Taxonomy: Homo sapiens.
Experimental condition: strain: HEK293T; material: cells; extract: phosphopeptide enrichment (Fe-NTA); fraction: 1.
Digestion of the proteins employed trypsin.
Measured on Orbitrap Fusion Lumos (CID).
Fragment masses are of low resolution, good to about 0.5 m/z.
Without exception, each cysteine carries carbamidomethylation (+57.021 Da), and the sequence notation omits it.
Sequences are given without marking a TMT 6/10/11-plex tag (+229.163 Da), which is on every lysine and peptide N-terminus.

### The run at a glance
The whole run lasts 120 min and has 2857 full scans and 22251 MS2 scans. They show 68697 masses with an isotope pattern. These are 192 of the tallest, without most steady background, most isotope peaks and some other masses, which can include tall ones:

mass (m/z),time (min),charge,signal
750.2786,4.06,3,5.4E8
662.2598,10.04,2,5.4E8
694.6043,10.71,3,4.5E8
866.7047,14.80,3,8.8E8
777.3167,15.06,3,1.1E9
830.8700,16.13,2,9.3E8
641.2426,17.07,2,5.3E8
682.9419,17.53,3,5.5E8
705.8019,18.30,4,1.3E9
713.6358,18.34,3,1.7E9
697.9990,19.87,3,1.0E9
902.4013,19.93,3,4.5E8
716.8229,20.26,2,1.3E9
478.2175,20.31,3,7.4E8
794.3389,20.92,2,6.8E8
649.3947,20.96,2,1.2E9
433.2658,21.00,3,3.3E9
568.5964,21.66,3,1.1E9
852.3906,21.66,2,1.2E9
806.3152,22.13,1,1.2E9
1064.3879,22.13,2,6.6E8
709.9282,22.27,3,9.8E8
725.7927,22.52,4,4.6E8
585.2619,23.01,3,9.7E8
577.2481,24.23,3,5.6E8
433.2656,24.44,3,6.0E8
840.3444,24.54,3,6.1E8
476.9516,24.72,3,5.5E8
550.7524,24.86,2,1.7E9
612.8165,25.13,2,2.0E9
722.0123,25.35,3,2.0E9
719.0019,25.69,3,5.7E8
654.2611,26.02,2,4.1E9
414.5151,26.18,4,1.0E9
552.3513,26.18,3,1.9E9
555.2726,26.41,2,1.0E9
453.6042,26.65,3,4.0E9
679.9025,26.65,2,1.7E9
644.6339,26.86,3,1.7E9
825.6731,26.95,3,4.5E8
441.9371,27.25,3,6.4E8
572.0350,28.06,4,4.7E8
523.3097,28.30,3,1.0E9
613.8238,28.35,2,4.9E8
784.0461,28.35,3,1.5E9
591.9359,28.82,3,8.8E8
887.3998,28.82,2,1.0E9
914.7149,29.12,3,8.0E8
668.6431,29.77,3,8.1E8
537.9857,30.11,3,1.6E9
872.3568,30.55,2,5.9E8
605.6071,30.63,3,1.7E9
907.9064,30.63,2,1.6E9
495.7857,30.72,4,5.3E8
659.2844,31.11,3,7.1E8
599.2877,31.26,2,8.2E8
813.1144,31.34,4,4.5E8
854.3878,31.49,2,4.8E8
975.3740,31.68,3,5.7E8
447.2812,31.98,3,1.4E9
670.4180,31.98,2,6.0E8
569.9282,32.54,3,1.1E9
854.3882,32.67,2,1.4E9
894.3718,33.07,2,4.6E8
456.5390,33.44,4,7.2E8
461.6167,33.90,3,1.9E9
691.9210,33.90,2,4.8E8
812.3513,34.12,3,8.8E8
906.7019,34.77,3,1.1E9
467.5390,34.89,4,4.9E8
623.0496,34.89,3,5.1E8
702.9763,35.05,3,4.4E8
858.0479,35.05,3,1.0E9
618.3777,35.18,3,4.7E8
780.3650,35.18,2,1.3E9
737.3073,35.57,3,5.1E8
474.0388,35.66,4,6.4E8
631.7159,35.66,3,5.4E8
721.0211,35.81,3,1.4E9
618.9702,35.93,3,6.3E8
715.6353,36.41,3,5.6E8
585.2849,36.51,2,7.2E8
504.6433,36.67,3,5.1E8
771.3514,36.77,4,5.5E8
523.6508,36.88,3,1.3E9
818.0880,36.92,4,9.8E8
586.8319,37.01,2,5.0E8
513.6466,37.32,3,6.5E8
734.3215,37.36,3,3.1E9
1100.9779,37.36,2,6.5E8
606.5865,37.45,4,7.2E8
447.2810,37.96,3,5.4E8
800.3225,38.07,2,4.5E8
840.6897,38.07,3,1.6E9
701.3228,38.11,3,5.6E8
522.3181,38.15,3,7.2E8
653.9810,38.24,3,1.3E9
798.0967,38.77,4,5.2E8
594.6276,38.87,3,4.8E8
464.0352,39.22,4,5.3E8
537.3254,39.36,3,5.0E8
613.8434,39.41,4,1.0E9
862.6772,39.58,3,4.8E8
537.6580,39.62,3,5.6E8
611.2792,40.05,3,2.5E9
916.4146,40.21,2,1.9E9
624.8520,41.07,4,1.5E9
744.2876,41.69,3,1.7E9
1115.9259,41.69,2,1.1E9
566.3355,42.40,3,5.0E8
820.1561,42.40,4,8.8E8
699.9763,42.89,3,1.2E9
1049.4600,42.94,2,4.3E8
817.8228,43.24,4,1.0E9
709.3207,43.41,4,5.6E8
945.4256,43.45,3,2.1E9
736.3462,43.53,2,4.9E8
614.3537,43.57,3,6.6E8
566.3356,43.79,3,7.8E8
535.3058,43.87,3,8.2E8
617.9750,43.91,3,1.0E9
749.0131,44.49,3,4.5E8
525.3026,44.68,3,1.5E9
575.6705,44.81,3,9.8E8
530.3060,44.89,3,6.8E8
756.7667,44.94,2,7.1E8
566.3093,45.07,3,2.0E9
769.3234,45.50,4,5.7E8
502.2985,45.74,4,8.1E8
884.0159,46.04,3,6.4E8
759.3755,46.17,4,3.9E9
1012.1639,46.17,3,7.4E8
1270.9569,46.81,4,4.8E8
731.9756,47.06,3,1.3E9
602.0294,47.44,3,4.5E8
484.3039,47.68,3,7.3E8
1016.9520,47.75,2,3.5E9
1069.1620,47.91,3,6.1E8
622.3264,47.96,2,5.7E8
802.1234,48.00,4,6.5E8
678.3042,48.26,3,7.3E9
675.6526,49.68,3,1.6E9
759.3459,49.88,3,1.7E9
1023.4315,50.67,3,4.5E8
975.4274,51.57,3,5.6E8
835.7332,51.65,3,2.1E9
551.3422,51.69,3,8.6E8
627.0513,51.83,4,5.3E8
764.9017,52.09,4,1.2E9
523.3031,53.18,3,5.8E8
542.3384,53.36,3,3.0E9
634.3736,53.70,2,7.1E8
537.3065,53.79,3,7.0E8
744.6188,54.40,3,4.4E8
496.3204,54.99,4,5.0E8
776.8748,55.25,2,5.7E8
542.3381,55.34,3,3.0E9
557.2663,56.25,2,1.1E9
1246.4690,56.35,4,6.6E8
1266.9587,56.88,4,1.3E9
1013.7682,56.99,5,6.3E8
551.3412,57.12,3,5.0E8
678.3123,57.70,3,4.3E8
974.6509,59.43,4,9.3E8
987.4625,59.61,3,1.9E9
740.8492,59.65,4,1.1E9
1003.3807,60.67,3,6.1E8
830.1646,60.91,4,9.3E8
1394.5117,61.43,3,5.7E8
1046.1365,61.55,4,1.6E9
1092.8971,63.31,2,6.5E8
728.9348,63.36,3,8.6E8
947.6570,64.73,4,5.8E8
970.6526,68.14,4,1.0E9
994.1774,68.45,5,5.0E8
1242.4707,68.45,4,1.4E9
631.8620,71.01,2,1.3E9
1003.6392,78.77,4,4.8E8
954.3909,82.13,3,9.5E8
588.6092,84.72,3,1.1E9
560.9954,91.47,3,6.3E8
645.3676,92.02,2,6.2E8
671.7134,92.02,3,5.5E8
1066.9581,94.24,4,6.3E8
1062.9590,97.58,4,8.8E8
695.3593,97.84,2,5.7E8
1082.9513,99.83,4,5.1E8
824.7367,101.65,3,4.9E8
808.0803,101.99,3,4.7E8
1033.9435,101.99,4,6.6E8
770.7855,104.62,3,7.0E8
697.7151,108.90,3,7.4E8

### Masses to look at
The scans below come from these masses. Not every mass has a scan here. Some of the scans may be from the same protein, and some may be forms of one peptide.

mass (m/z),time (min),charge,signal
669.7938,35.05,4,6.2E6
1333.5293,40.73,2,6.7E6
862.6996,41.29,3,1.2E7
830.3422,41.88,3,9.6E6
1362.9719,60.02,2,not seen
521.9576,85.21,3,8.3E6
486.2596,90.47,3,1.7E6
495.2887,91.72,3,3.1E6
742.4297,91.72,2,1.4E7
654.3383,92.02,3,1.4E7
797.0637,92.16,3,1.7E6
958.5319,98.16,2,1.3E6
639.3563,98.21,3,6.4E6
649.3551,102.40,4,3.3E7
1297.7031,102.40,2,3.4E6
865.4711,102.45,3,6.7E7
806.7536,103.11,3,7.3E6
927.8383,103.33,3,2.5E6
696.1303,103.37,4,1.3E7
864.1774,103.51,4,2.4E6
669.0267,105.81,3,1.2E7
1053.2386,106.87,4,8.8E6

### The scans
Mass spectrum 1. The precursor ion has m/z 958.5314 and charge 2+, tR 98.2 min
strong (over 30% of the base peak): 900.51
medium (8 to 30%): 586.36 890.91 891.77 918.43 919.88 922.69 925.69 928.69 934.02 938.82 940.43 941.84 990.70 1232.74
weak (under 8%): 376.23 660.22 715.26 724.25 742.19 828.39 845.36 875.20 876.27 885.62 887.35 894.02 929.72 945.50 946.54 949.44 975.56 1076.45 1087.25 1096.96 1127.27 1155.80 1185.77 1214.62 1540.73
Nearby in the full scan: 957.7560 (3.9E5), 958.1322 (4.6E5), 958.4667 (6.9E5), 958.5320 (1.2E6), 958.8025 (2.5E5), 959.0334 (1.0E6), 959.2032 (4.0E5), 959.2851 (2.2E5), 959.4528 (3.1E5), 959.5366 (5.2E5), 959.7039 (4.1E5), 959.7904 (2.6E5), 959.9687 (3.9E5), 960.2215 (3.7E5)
Best hit: SPTTVLFTSS[Phospho]PIK
Certainty: high
Other possibilities: SPTTVLFTS[Phospho]SPIK - very low
Source protein: DNA-binding protein RFX7 (RFX7, Q2KHR2)
Assigned peaks, assuming the first: {"y3": 586.36, "b10-H3PO4": 1232.74, "y7-H3PO4": 990.70, "parent-H2O++": 949.44, "b8": 1076.45, "b7": 975.56, "y1": 376.23, "b6": 828.39, "b5": 715.26, "y5-H3PO4": 742.19, "b12": 1540.73}

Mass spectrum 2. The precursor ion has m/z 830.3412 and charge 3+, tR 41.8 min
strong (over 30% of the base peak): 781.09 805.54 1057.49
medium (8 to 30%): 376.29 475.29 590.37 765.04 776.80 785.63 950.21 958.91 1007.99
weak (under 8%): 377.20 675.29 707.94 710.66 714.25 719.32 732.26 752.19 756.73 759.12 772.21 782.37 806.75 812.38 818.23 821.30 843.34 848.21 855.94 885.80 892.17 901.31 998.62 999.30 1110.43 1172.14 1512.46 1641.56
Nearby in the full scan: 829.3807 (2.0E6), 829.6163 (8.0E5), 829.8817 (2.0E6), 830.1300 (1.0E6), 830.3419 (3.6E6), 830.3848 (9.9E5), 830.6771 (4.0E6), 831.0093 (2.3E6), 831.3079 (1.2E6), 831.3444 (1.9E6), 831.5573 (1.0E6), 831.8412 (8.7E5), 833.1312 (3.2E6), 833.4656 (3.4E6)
Best hit: DGY[Phospho]CT[Phospho]ADIEY[Phospho]LEDVK
Certainty: low
Source protein: LON peptidase N-terminal domain and RING finger protein 1 (LONRF1, Q17RB8), if the peptide is right
Assigned peaks: {"b4": 805.54, "b14++ or b6": 1057.49, "y1": 376.29, "b13++": 1007.99, "y3": 590.37, "b13-H3PO4++": 958.91, "y2": 475.29, "b12++": 950.21, "b11++": 885.80, "y11++": 843.34, "y4": 719.32, "b12-H3PO4++": 901.31, "y1 isotope": 377.20}

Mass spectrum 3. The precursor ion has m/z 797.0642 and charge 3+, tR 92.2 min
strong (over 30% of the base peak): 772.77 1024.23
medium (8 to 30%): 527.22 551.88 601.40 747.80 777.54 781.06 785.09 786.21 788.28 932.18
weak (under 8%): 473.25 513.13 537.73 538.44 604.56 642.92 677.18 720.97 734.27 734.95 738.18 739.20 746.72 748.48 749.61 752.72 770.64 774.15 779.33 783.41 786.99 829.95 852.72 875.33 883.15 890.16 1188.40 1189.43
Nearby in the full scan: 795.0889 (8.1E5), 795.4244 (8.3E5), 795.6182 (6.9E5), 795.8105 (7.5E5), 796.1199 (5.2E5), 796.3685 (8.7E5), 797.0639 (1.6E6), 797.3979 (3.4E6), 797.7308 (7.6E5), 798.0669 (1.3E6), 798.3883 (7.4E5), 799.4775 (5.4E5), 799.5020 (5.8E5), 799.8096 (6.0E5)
Best hit: VDS[Phospho]PSHGLVTSSLCIPSPAR
Certainty: high
Source protein: Death domain-associated protein 6 (DAXX, Q9UER7)
Assigned peaks: {"b17++": 1024.23, "b6": 932.18, "b9++": 601.40, "y5": 527.22, "b8++": 551.88, "y11": 1188.40, "y11 isotope": 1189.43, "b3-H3PO4": 513.13, "b14++": 875.33, "b15-H3PO4++": 883.15}

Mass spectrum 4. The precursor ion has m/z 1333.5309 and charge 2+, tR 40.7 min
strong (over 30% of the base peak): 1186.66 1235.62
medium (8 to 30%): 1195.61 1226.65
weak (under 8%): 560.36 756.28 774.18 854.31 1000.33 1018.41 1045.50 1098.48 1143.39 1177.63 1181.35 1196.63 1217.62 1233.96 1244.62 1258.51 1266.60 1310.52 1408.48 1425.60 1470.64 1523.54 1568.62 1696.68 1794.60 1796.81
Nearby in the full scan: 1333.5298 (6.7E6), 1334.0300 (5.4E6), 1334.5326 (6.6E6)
Best hit: GRES[Phospho]DEDT[Phospho]EDAS[Phospho]ETDLAK
Certainty: low
Other possibilities: GRES[Phospho]DEDT[Phospho]EDASET[Phospho]DLAK - very low
Source protein: Sin3 histone deacetylase corepressor complex component SDS3 (SUDS3, Q9H7L9)
Assigned peaks, assuming the first: {"b7": 1098.48, "y8-H3PO4": 1045.50, "b10": 1523.54, "y3": 560.36, "b5": 854.31, "y8": 1143.39, "y11-H3PO4": 1470.64, "b10-H3PO4": 1425.60, "b7-H3PO4": 1000.33, "b5-H3PO4": 756.28, "b9-H3PO4": 1310.52, "b8-H3PO4": 1181.35, "b9": 1408.48}

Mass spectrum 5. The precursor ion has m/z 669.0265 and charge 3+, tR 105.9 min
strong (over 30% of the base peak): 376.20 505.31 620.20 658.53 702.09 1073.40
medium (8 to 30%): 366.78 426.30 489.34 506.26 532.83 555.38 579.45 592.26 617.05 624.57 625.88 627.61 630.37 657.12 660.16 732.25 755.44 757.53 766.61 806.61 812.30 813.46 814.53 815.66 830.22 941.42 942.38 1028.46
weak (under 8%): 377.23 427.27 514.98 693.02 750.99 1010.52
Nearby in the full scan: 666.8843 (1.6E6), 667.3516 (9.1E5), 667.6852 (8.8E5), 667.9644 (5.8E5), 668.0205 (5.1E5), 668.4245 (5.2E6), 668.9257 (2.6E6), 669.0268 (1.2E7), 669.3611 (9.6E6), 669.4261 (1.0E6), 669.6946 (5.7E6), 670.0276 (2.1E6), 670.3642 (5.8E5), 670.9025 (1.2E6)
Best hit: ILVSIGESFGT[Phospho]SEK
Certainty: moderate
Other possibilities: ILVSIGESFGTS[Phospho]EK - very low
Source protein: Retinoblastoma-associated protein (RB1, P06400)
Assigned peaks, assuming the first: {"b12-H3PO4++": 702.09, "y2": 505.31, "y1": 376.20, "b11-H3PO4++": 658.53, "b13-H2O++": 806.61, "b9-H2O++": 579.45, "y6++": 489.34, "b3": 555.38, "b7": 941.42, "y2 isotope": 506.26, "y7++": 532.83, "b13++": 815.66, "y5": 830.22, "b13-H3PO4++ or y12-H2O++": 766.61, "y5-H3PO4": 732.25, "y3": 592.26, "b8": 1028.46, "y5-H3PO4++": 366.78, "b5": 755.44, "b7 isotope": 942.38, "y5-H2O or b6": 812.30, "y9++": 625.88, "b12++": 750.99, "y1 isotope": 377.23, "b8++": 514.98, "b8-H2O": 1010.52}

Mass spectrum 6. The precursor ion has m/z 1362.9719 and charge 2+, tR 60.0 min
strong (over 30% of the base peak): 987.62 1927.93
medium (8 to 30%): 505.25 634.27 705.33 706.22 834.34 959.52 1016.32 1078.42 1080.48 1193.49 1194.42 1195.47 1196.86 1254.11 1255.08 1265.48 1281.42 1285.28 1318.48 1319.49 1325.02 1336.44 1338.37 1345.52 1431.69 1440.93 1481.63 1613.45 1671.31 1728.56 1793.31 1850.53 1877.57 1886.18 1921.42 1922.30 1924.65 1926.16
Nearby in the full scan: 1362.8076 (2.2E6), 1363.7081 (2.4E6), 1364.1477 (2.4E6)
Best hit: no peptide assigned

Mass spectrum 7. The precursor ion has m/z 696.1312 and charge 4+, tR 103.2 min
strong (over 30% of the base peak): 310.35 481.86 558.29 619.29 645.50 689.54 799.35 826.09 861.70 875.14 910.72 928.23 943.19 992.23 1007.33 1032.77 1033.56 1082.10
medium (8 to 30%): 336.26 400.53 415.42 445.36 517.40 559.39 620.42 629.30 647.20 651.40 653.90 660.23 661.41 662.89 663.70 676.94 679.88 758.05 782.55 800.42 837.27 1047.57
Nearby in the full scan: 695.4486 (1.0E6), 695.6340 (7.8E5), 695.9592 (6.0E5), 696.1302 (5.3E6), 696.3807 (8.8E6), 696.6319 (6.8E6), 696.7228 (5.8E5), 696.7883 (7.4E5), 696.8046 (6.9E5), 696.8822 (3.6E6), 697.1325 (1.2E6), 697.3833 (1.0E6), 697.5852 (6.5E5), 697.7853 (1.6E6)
Best hit: TNILQYASTRPPTLS[Phospho]PIPHIPR
Certainty: high
Source protein: Retinoblastoma-associated protein (RB1, P06400)
Assigned peaks: {"b15-H3PO4++": 928.23, "b3": 558.29, "y5": 619.29, "y17-H3PO4++": 943.19, "y16-H3PO4++": 861.70, "b5": 799.35, "y15-H3PO4++": 826.09, "y5++": 310.35, "b10++": 689.54, "y17++": 992.23, "y15++": 875.14, "b7": 1033.56, "y16++": 910.72, "b17++": 1082.10, "b13++ or b21-H3PO4+++": 837.27, "y7++": 415.42, "y5 isotope": 620.42, "b3 isotope": 559.39, "b4++": 336.26, "y12-H3PO4++": 653.90, "b2": 445.36, "b5 isotope": 800.42, "b7++": 517.40, "y14-H3PO4++ or b5-NH3": 782.55}

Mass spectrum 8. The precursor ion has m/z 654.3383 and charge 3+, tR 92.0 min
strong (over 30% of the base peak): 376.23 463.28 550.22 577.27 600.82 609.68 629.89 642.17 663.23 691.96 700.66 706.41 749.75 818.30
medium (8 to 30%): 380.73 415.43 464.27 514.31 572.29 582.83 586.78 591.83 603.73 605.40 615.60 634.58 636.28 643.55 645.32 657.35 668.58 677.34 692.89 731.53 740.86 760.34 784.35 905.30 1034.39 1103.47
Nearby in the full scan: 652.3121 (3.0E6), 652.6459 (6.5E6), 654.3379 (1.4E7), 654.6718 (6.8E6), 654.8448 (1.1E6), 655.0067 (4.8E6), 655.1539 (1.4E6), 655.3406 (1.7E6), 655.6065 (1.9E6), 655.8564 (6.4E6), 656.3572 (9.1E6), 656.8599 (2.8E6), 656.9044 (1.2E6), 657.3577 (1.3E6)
Best hit: ISFPGSSES[Phospho]PLSSK
Certainty: very high
Source protein: Zinc finger homeobox protein 3 (ZFHX3, Q15911)
Assigned peaks: {"y3": 550.22, "y2": 463.28, "b11++": 706.41, "b3": 577.27, "y1": 376.23, "b10-H3PO4++ or b9++": 600.82, "b12-H3PO4++": 700.66, "b12++": 749.75, "b6": 818.30, "y4": 663.23, "y9++": 615.60, "y5++": 380.73, "b12-H2O++": 740.86, "y2 isotope": 464.27, "b7": 905.30, "b11-H3PO4++": 657.35, "b5": 731.53, "b13-H2O++": 784.35, "y6-H3PO4++": 415.43, "b9-H3PO4": 1103.47, "b8": 1034.39, "y4-H2O": 645.32, "y8++": 572.29, "y5": 760.34}

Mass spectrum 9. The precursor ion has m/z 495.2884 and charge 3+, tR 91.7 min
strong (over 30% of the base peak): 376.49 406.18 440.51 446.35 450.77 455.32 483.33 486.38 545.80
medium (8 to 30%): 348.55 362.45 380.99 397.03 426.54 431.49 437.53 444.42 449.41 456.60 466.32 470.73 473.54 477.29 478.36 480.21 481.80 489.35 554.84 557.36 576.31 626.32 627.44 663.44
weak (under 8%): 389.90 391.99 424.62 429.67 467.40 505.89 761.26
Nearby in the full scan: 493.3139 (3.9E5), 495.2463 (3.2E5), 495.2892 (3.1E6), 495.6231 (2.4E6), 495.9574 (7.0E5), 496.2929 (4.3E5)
Best hit: TLLS[Phospho]PSSIK
Certainty: high
Source protein: Zinc finger homeobox protein 3 (ZFHX3, Q15911)
Assigned peaks: {"y1": 376.49, "b8-H2O++": 545.80, "y2": 489.35, "b5-H3PO4++": 362.45, "y3": 576.31, "b8++": 554.84, "y5++": 380.99, "b2": 444.42, "b7-H3PO4++": 449.41, "y4": 663.44, "b3": 557.36, "b4-H3PO4": 626.32, "b8-H3PO4++": 505.89}

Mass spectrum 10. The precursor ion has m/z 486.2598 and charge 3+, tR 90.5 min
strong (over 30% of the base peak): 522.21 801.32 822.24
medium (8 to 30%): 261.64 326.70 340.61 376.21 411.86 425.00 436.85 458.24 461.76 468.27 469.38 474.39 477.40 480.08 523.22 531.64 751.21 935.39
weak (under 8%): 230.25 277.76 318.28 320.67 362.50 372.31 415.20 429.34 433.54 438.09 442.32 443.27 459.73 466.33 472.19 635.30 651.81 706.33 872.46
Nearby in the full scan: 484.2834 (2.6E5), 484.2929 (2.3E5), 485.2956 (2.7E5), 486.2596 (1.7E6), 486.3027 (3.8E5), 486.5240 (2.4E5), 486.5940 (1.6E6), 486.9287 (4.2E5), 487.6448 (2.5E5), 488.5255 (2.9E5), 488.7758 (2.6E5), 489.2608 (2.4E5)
Best hit: S[Phospho]WPAAIPHLR
Certainty: very high
Source protein: Metal-response element-binding transcription factor 2 (MTF2, Q9Y483)
Assigned peaks: {"y4": 522.21, "b5": 822.24, "b6++": 468.27, "y4++": 261.64, "b4++": 376.21, "b5++": 411.86, "y4 isotope": 523.22, "b3++": 340.61, "b6": 935.39, "b4": 751.21, "y6": 706.33, "y5": 635.30, "y5++": 318.28, "b5-H3PO4++": 362.50}

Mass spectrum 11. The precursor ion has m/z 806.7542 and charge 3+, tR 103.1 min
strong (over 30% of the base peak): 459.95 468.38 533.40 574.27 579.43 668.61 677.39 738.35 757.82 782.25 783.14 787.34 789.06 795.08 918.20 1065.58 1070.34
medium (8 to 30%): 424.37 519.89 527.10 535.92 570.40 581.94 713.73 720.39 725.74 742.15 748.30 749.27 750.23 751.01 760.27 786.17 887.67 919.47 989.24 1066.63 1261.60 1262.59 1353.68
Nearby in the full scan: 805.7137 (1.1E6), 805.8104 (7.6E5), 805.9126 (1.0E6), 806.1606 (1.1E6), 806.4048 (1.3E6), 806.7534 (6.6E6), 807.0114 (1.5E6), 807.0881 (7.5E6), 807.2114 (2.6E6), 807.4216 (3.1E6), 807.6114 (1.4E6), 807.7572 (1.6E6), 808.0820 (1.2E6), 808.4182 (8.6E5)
Best hit: GNISFVAFPVSNTNS[Phospho]PTK
Certainty: very high
Source protein: Transcription factor Dp-2 (TFDP2, Q14188)
Assigned peaks: {"b8": 1065.58, "y10++": 677.39, "y7": 1070.34, "b13++": 782.25, "y3": 574.27, "y11++": 751.01, "y12++": 786.17, "b5": 748.30, "a5": 720.39, "b10": 1261.60, "y10": 1353.68, "b6++": 424.37, "b9++": 581.94, "y7++": 535.92}

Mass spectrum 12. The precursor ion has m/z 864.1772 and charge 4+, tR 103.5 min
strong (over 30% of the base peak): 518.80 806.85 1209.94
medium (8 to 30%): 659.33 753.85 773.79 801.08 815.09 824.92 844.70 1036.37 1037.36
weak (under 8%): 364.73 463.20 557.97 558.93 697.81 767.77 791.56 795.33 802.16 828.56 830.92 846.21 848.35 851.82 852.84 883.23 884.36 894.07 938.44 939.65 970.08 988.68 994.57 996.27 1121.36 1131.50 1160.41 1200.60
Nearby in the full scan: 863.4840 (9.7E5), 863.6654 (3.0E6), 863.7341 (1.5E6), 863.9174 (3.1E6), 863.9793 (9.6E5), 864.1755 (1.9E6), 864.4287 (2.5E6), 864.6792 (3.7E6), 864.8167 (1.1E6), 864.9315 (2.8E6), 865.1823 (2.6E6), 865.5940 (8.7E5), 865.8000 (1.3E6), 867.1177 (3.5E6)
Best hit: GDIFDGTSFSHLPPSSSDGQGVPLS[Phospho]PVSK
Certainty: high
Source protein: Zinc finger homeobox protein 3 (ZFHX3, Q15911)
Assigned peaks: {"b22++": 1209.94, "y7++": 518.80, "y14-H2O++": 824.92, "y7": 1036.37, "b12++": 753.85, "y4": 659.33, "y7 isotope": 1037.36, "y7-H3PO4": 938.44, "b20++": 1131.50, "y2": 463.20, "b22-H2O++": 1200.60, "y5-H3PO4++": 364.73, "y15-H3PO4++": 828.56}

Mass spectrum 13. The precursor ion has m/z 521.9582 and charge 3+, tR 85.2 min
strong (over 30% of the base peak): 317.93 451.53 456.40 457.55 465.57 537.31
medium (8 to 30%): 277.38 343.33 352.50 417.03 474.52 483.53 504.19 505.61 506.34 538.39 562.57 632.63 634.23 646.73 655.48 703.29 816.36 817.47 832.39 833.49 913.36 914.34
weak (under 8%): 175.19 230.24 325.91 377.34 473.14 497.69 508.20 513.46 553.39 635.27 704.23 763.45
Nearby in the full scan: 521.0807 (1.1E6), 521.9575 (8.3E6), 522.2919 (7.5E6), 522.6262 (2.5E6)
Best hit: ILPPLS[Phospho]PPQHR
Certainty: very high
Source protein: Centrosome-associated protein ALMS1 (ALMS1, Q8TCU4)
Assigned peaks: {"b2": 456.40, "y5++": 317.93, "y4": 537.31, "b7-H3PO4++ or b6++": 465.57, "b2 isotope": 457.55, "y8++": 506.34, "b3++": 277.38, "y6-H3PO4++": 352.50, "y4 isotope": 538.39, "b1": 343.33, "y6-H3PO4": 703.29, "b10-H3PO4++": 646.73, "y5": 634.23, "y10-H3PO4++ or b8++": 562.57, "b6-H3PO4++": 417.03, "y6-H3PO4 isotope": 704.23, "y1": 175.19, "b5": 763.45, "b4++": 325.91, "b3": 553.39, "y5 isotope": 635.27}

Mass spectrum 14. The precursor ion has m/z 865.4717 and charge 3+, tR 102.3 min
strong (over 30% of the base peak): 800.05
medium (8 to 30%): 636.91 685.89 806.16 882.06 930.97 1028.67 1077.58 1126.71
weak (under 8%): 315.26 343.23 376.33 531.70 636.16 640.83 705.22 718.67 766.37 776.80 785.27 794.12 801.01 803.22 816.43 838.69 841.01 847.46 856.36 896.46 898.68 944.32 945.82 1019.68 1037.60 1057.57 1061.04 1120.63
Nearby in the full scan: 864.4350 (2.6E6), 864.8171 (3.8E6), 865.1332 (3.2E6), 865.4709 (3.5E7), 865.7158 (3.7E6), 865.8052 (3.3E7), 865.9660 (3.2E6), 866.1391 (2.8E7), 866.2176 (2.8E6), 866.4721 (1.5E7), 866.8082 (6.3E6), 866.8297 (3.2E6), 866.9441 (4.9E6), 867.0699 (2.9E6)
Best hit: IPGGNIYIS[Phospho]PLKS[Phospho]PYK
Certainty: very high
Source protein: Retinoblastoma-associated protein (RB1, P06400)
Assigned peaks: {"y7-H3PO4++ or y11-H2O+++": 636.91, "y15++": 1126.71, "y15-H3PO4++": 1077.58, "b14++": 1028.67, "b13-H3PO4++": 930.97, "y7++": 685.89, "y3": 636.16, "b12++": 896.46, "b12-H3PO4++": 847.46, "b1": 343.23, "y15-H3PO4+++": 718.67}

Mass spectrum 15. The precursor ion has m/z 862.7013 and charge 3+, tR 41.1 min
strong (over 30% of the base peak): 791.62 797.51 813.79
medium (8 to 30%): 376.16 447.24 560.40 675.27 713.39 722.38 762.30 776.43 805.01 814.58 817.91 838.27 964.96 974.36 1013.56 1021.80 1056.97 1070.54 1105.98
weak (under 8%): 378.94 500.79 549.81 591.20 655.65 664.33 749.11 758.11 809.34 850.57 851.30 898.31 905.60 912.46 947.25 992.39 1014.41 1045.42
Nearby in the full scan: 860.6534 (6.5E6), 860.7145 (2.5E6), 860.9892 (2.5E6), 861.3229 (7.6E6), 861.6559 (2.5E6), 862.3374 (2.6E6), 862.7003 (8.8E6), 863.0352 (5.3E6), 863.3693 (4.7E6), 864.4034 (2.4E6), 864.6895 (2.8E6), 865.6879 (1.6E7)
Best hit: GRES[Phospho]DEDT[Phospho]EDASETDLAK
Certainty: very high
Source protein: Sin3 histone deacetylase corepressor complex component SDS3 (SUDS3, Q9H7L9)
Assigned peaks: {"b11++": 797.51, "y13-H3PO4++": 817.91, "b15-H3PO4++": 964.96, "b10++": 762.30, "y2": 447.24, "y3": 560.40, "b16-H3PO4++": 1021.80, "y5": 776.43, "b17++": 1105.98, "b16++": 1070.54, "b10-H3PO4++": 713.39, "y1": 376.16, "b4-NH3": 722.38, "y4": 675.27, "b17-H3PO4++": 1056.97, "y7-H2O": 974.36, "b7++": 549.81, "y7": 992.39, "y6": 905.60, "b11-H3PO4++": 749.11, "y8-H2O": 1045.42, "b9-H3PO4++": 655.65, "b5-H3PO4++": 378.94, "b8-H3PO4++": 591.20, "b14-H2O++": 947.25, "b7-H3PO4++": 500.79}

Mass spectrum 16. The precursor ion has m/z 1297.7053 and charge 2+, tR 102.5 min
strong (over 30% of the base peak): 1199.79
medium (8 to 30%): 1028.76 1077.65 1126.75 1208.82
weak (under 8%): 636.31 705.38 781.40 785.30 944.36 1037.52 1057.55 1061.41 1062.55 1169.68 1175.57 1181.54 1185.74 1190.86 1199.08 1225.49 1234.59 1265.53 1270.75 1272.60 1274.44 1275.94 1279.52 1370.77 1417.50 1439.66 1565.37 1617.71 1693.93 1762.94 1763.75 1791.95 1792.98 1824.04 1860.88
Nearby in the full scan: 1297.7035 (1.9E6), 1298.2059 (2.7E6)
Best hit: IPGGNIYIS[Phospho]PLKS[Phospho]PYK
Certainty: very high
Source protein: Retinoblastoma-associated protein (RB1, P06400)
Assigned peaks: {"y15++": 1126.75, "y15-H3PO4++": 1077.65, "b14++ or y14-H3PO4++": 1028.76, "y7-H3PO4": 1272.60, "y3": 636.31, "b8": 1057.55, "b12": 1791.95, "b13-H3PO4": 1860.88, "y4-H3PO4": 705.38, "y7": 1370.77, "b12-H3PO4": 1693.93, "b7": 944.36, "y8-H3PO4": 1439.66, "b12 isotope": 1792.98, "b6": 781.40}

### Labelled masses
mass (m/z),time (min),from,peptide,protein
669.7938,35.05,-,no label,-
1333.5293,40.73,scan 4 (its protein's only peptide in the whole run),GRES[Phospho]DEDT[Phospho]EDAS[Phospho]ETDLAK (site uncertain),SUDS3 (rests on one peptide)
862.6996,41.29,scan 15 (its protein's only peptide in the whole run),GRES[Phospho]DEDT[Phospho]EDASETDLAK,SUDS3 (rests on one peptide)
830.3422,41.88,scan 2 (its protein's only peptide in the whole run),DGY[Phospho]CT[Phospho]ADIEY[Phospho]LEDVK (uncertain),"LONRF1, if the peptide is right (rests on one peptide)"
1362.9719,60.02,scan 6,no label,-
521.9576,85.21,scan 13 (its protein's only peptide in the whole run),ILPPLS[Phospho]PPQHR,ALMS1 (rests on one peptide)
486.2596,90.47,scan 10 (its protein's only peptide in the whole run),S[Phospho]WPAAIPHLR,MTF2 (rests on one peptide)
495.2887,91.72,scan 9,TLLS[Phospho]PSSIK,ZFHX3
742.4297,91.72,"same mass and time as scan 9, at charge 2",TLLS[Phospho]PSSIK,ZFHX3
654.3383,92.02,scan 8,ISFPGSSES[Phospho]PLSSK,ZFHX3
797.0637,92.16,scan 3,VDS[Phospho]PSHGLVTSSLCIPSPAR,DAXX
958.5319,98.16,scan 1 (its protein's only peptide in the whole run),SPTTVLFTSS[Phospho]PIK (site uncertain),RFX7 (rests on one peptide)
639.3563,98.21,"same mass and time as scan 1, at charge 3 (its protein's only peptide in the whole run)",SPTTVLFTSS[Phospho]PIK (site uncertain),RFX7 (rests on one peptide)
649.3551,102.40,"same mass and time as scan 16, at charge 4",IPGGNIYIS[Phospho]PLKS[Phospho]PYK,RB1
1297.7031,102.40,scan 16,IPGGNIYIS[Phospho]PLKS[Phospho]PYK,RB1
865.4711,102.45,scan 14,IPGGNIYIS[Phospho]PLKS[Phospho]PYK,RB1
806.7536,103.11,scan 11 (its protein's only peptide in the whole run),GNISFVAFPVSNTNS[Phospho]PTK,TFDP2 (rests on one peptide)
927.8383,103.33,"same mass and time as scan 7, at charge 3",TNILQYASTRPPTLS[Phospho]PIPHIPR,RB1
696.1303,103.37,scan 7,TNILQYASTRPPTLS[Phospho]PIPHIPR,RB1
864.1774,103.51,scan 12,GDIFDGTSFSHLPPSSSDGQGVPLS[Phospho]PVSK,ZFHX3
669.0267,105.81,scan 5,ILVSIGESFGT[Phospho]SEK (site uncertain),RB1
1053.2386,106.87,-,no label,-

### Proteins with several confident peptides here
- Scans 5, 7, 14 and 16: 3 peptides of Retinoblastoma-associated protein (RB1, P06400). These scans cover residues 766-787, 799-814 and 831-844 of its 928 residues.
- Scans 8, 9 and 12: 3 peptides of Zinc finger homeobox protein 3 (ZFHX3, Q15911). These scans cover residues 1196-1209, 2762-2790 and 2798-2806 of its 3703 residues.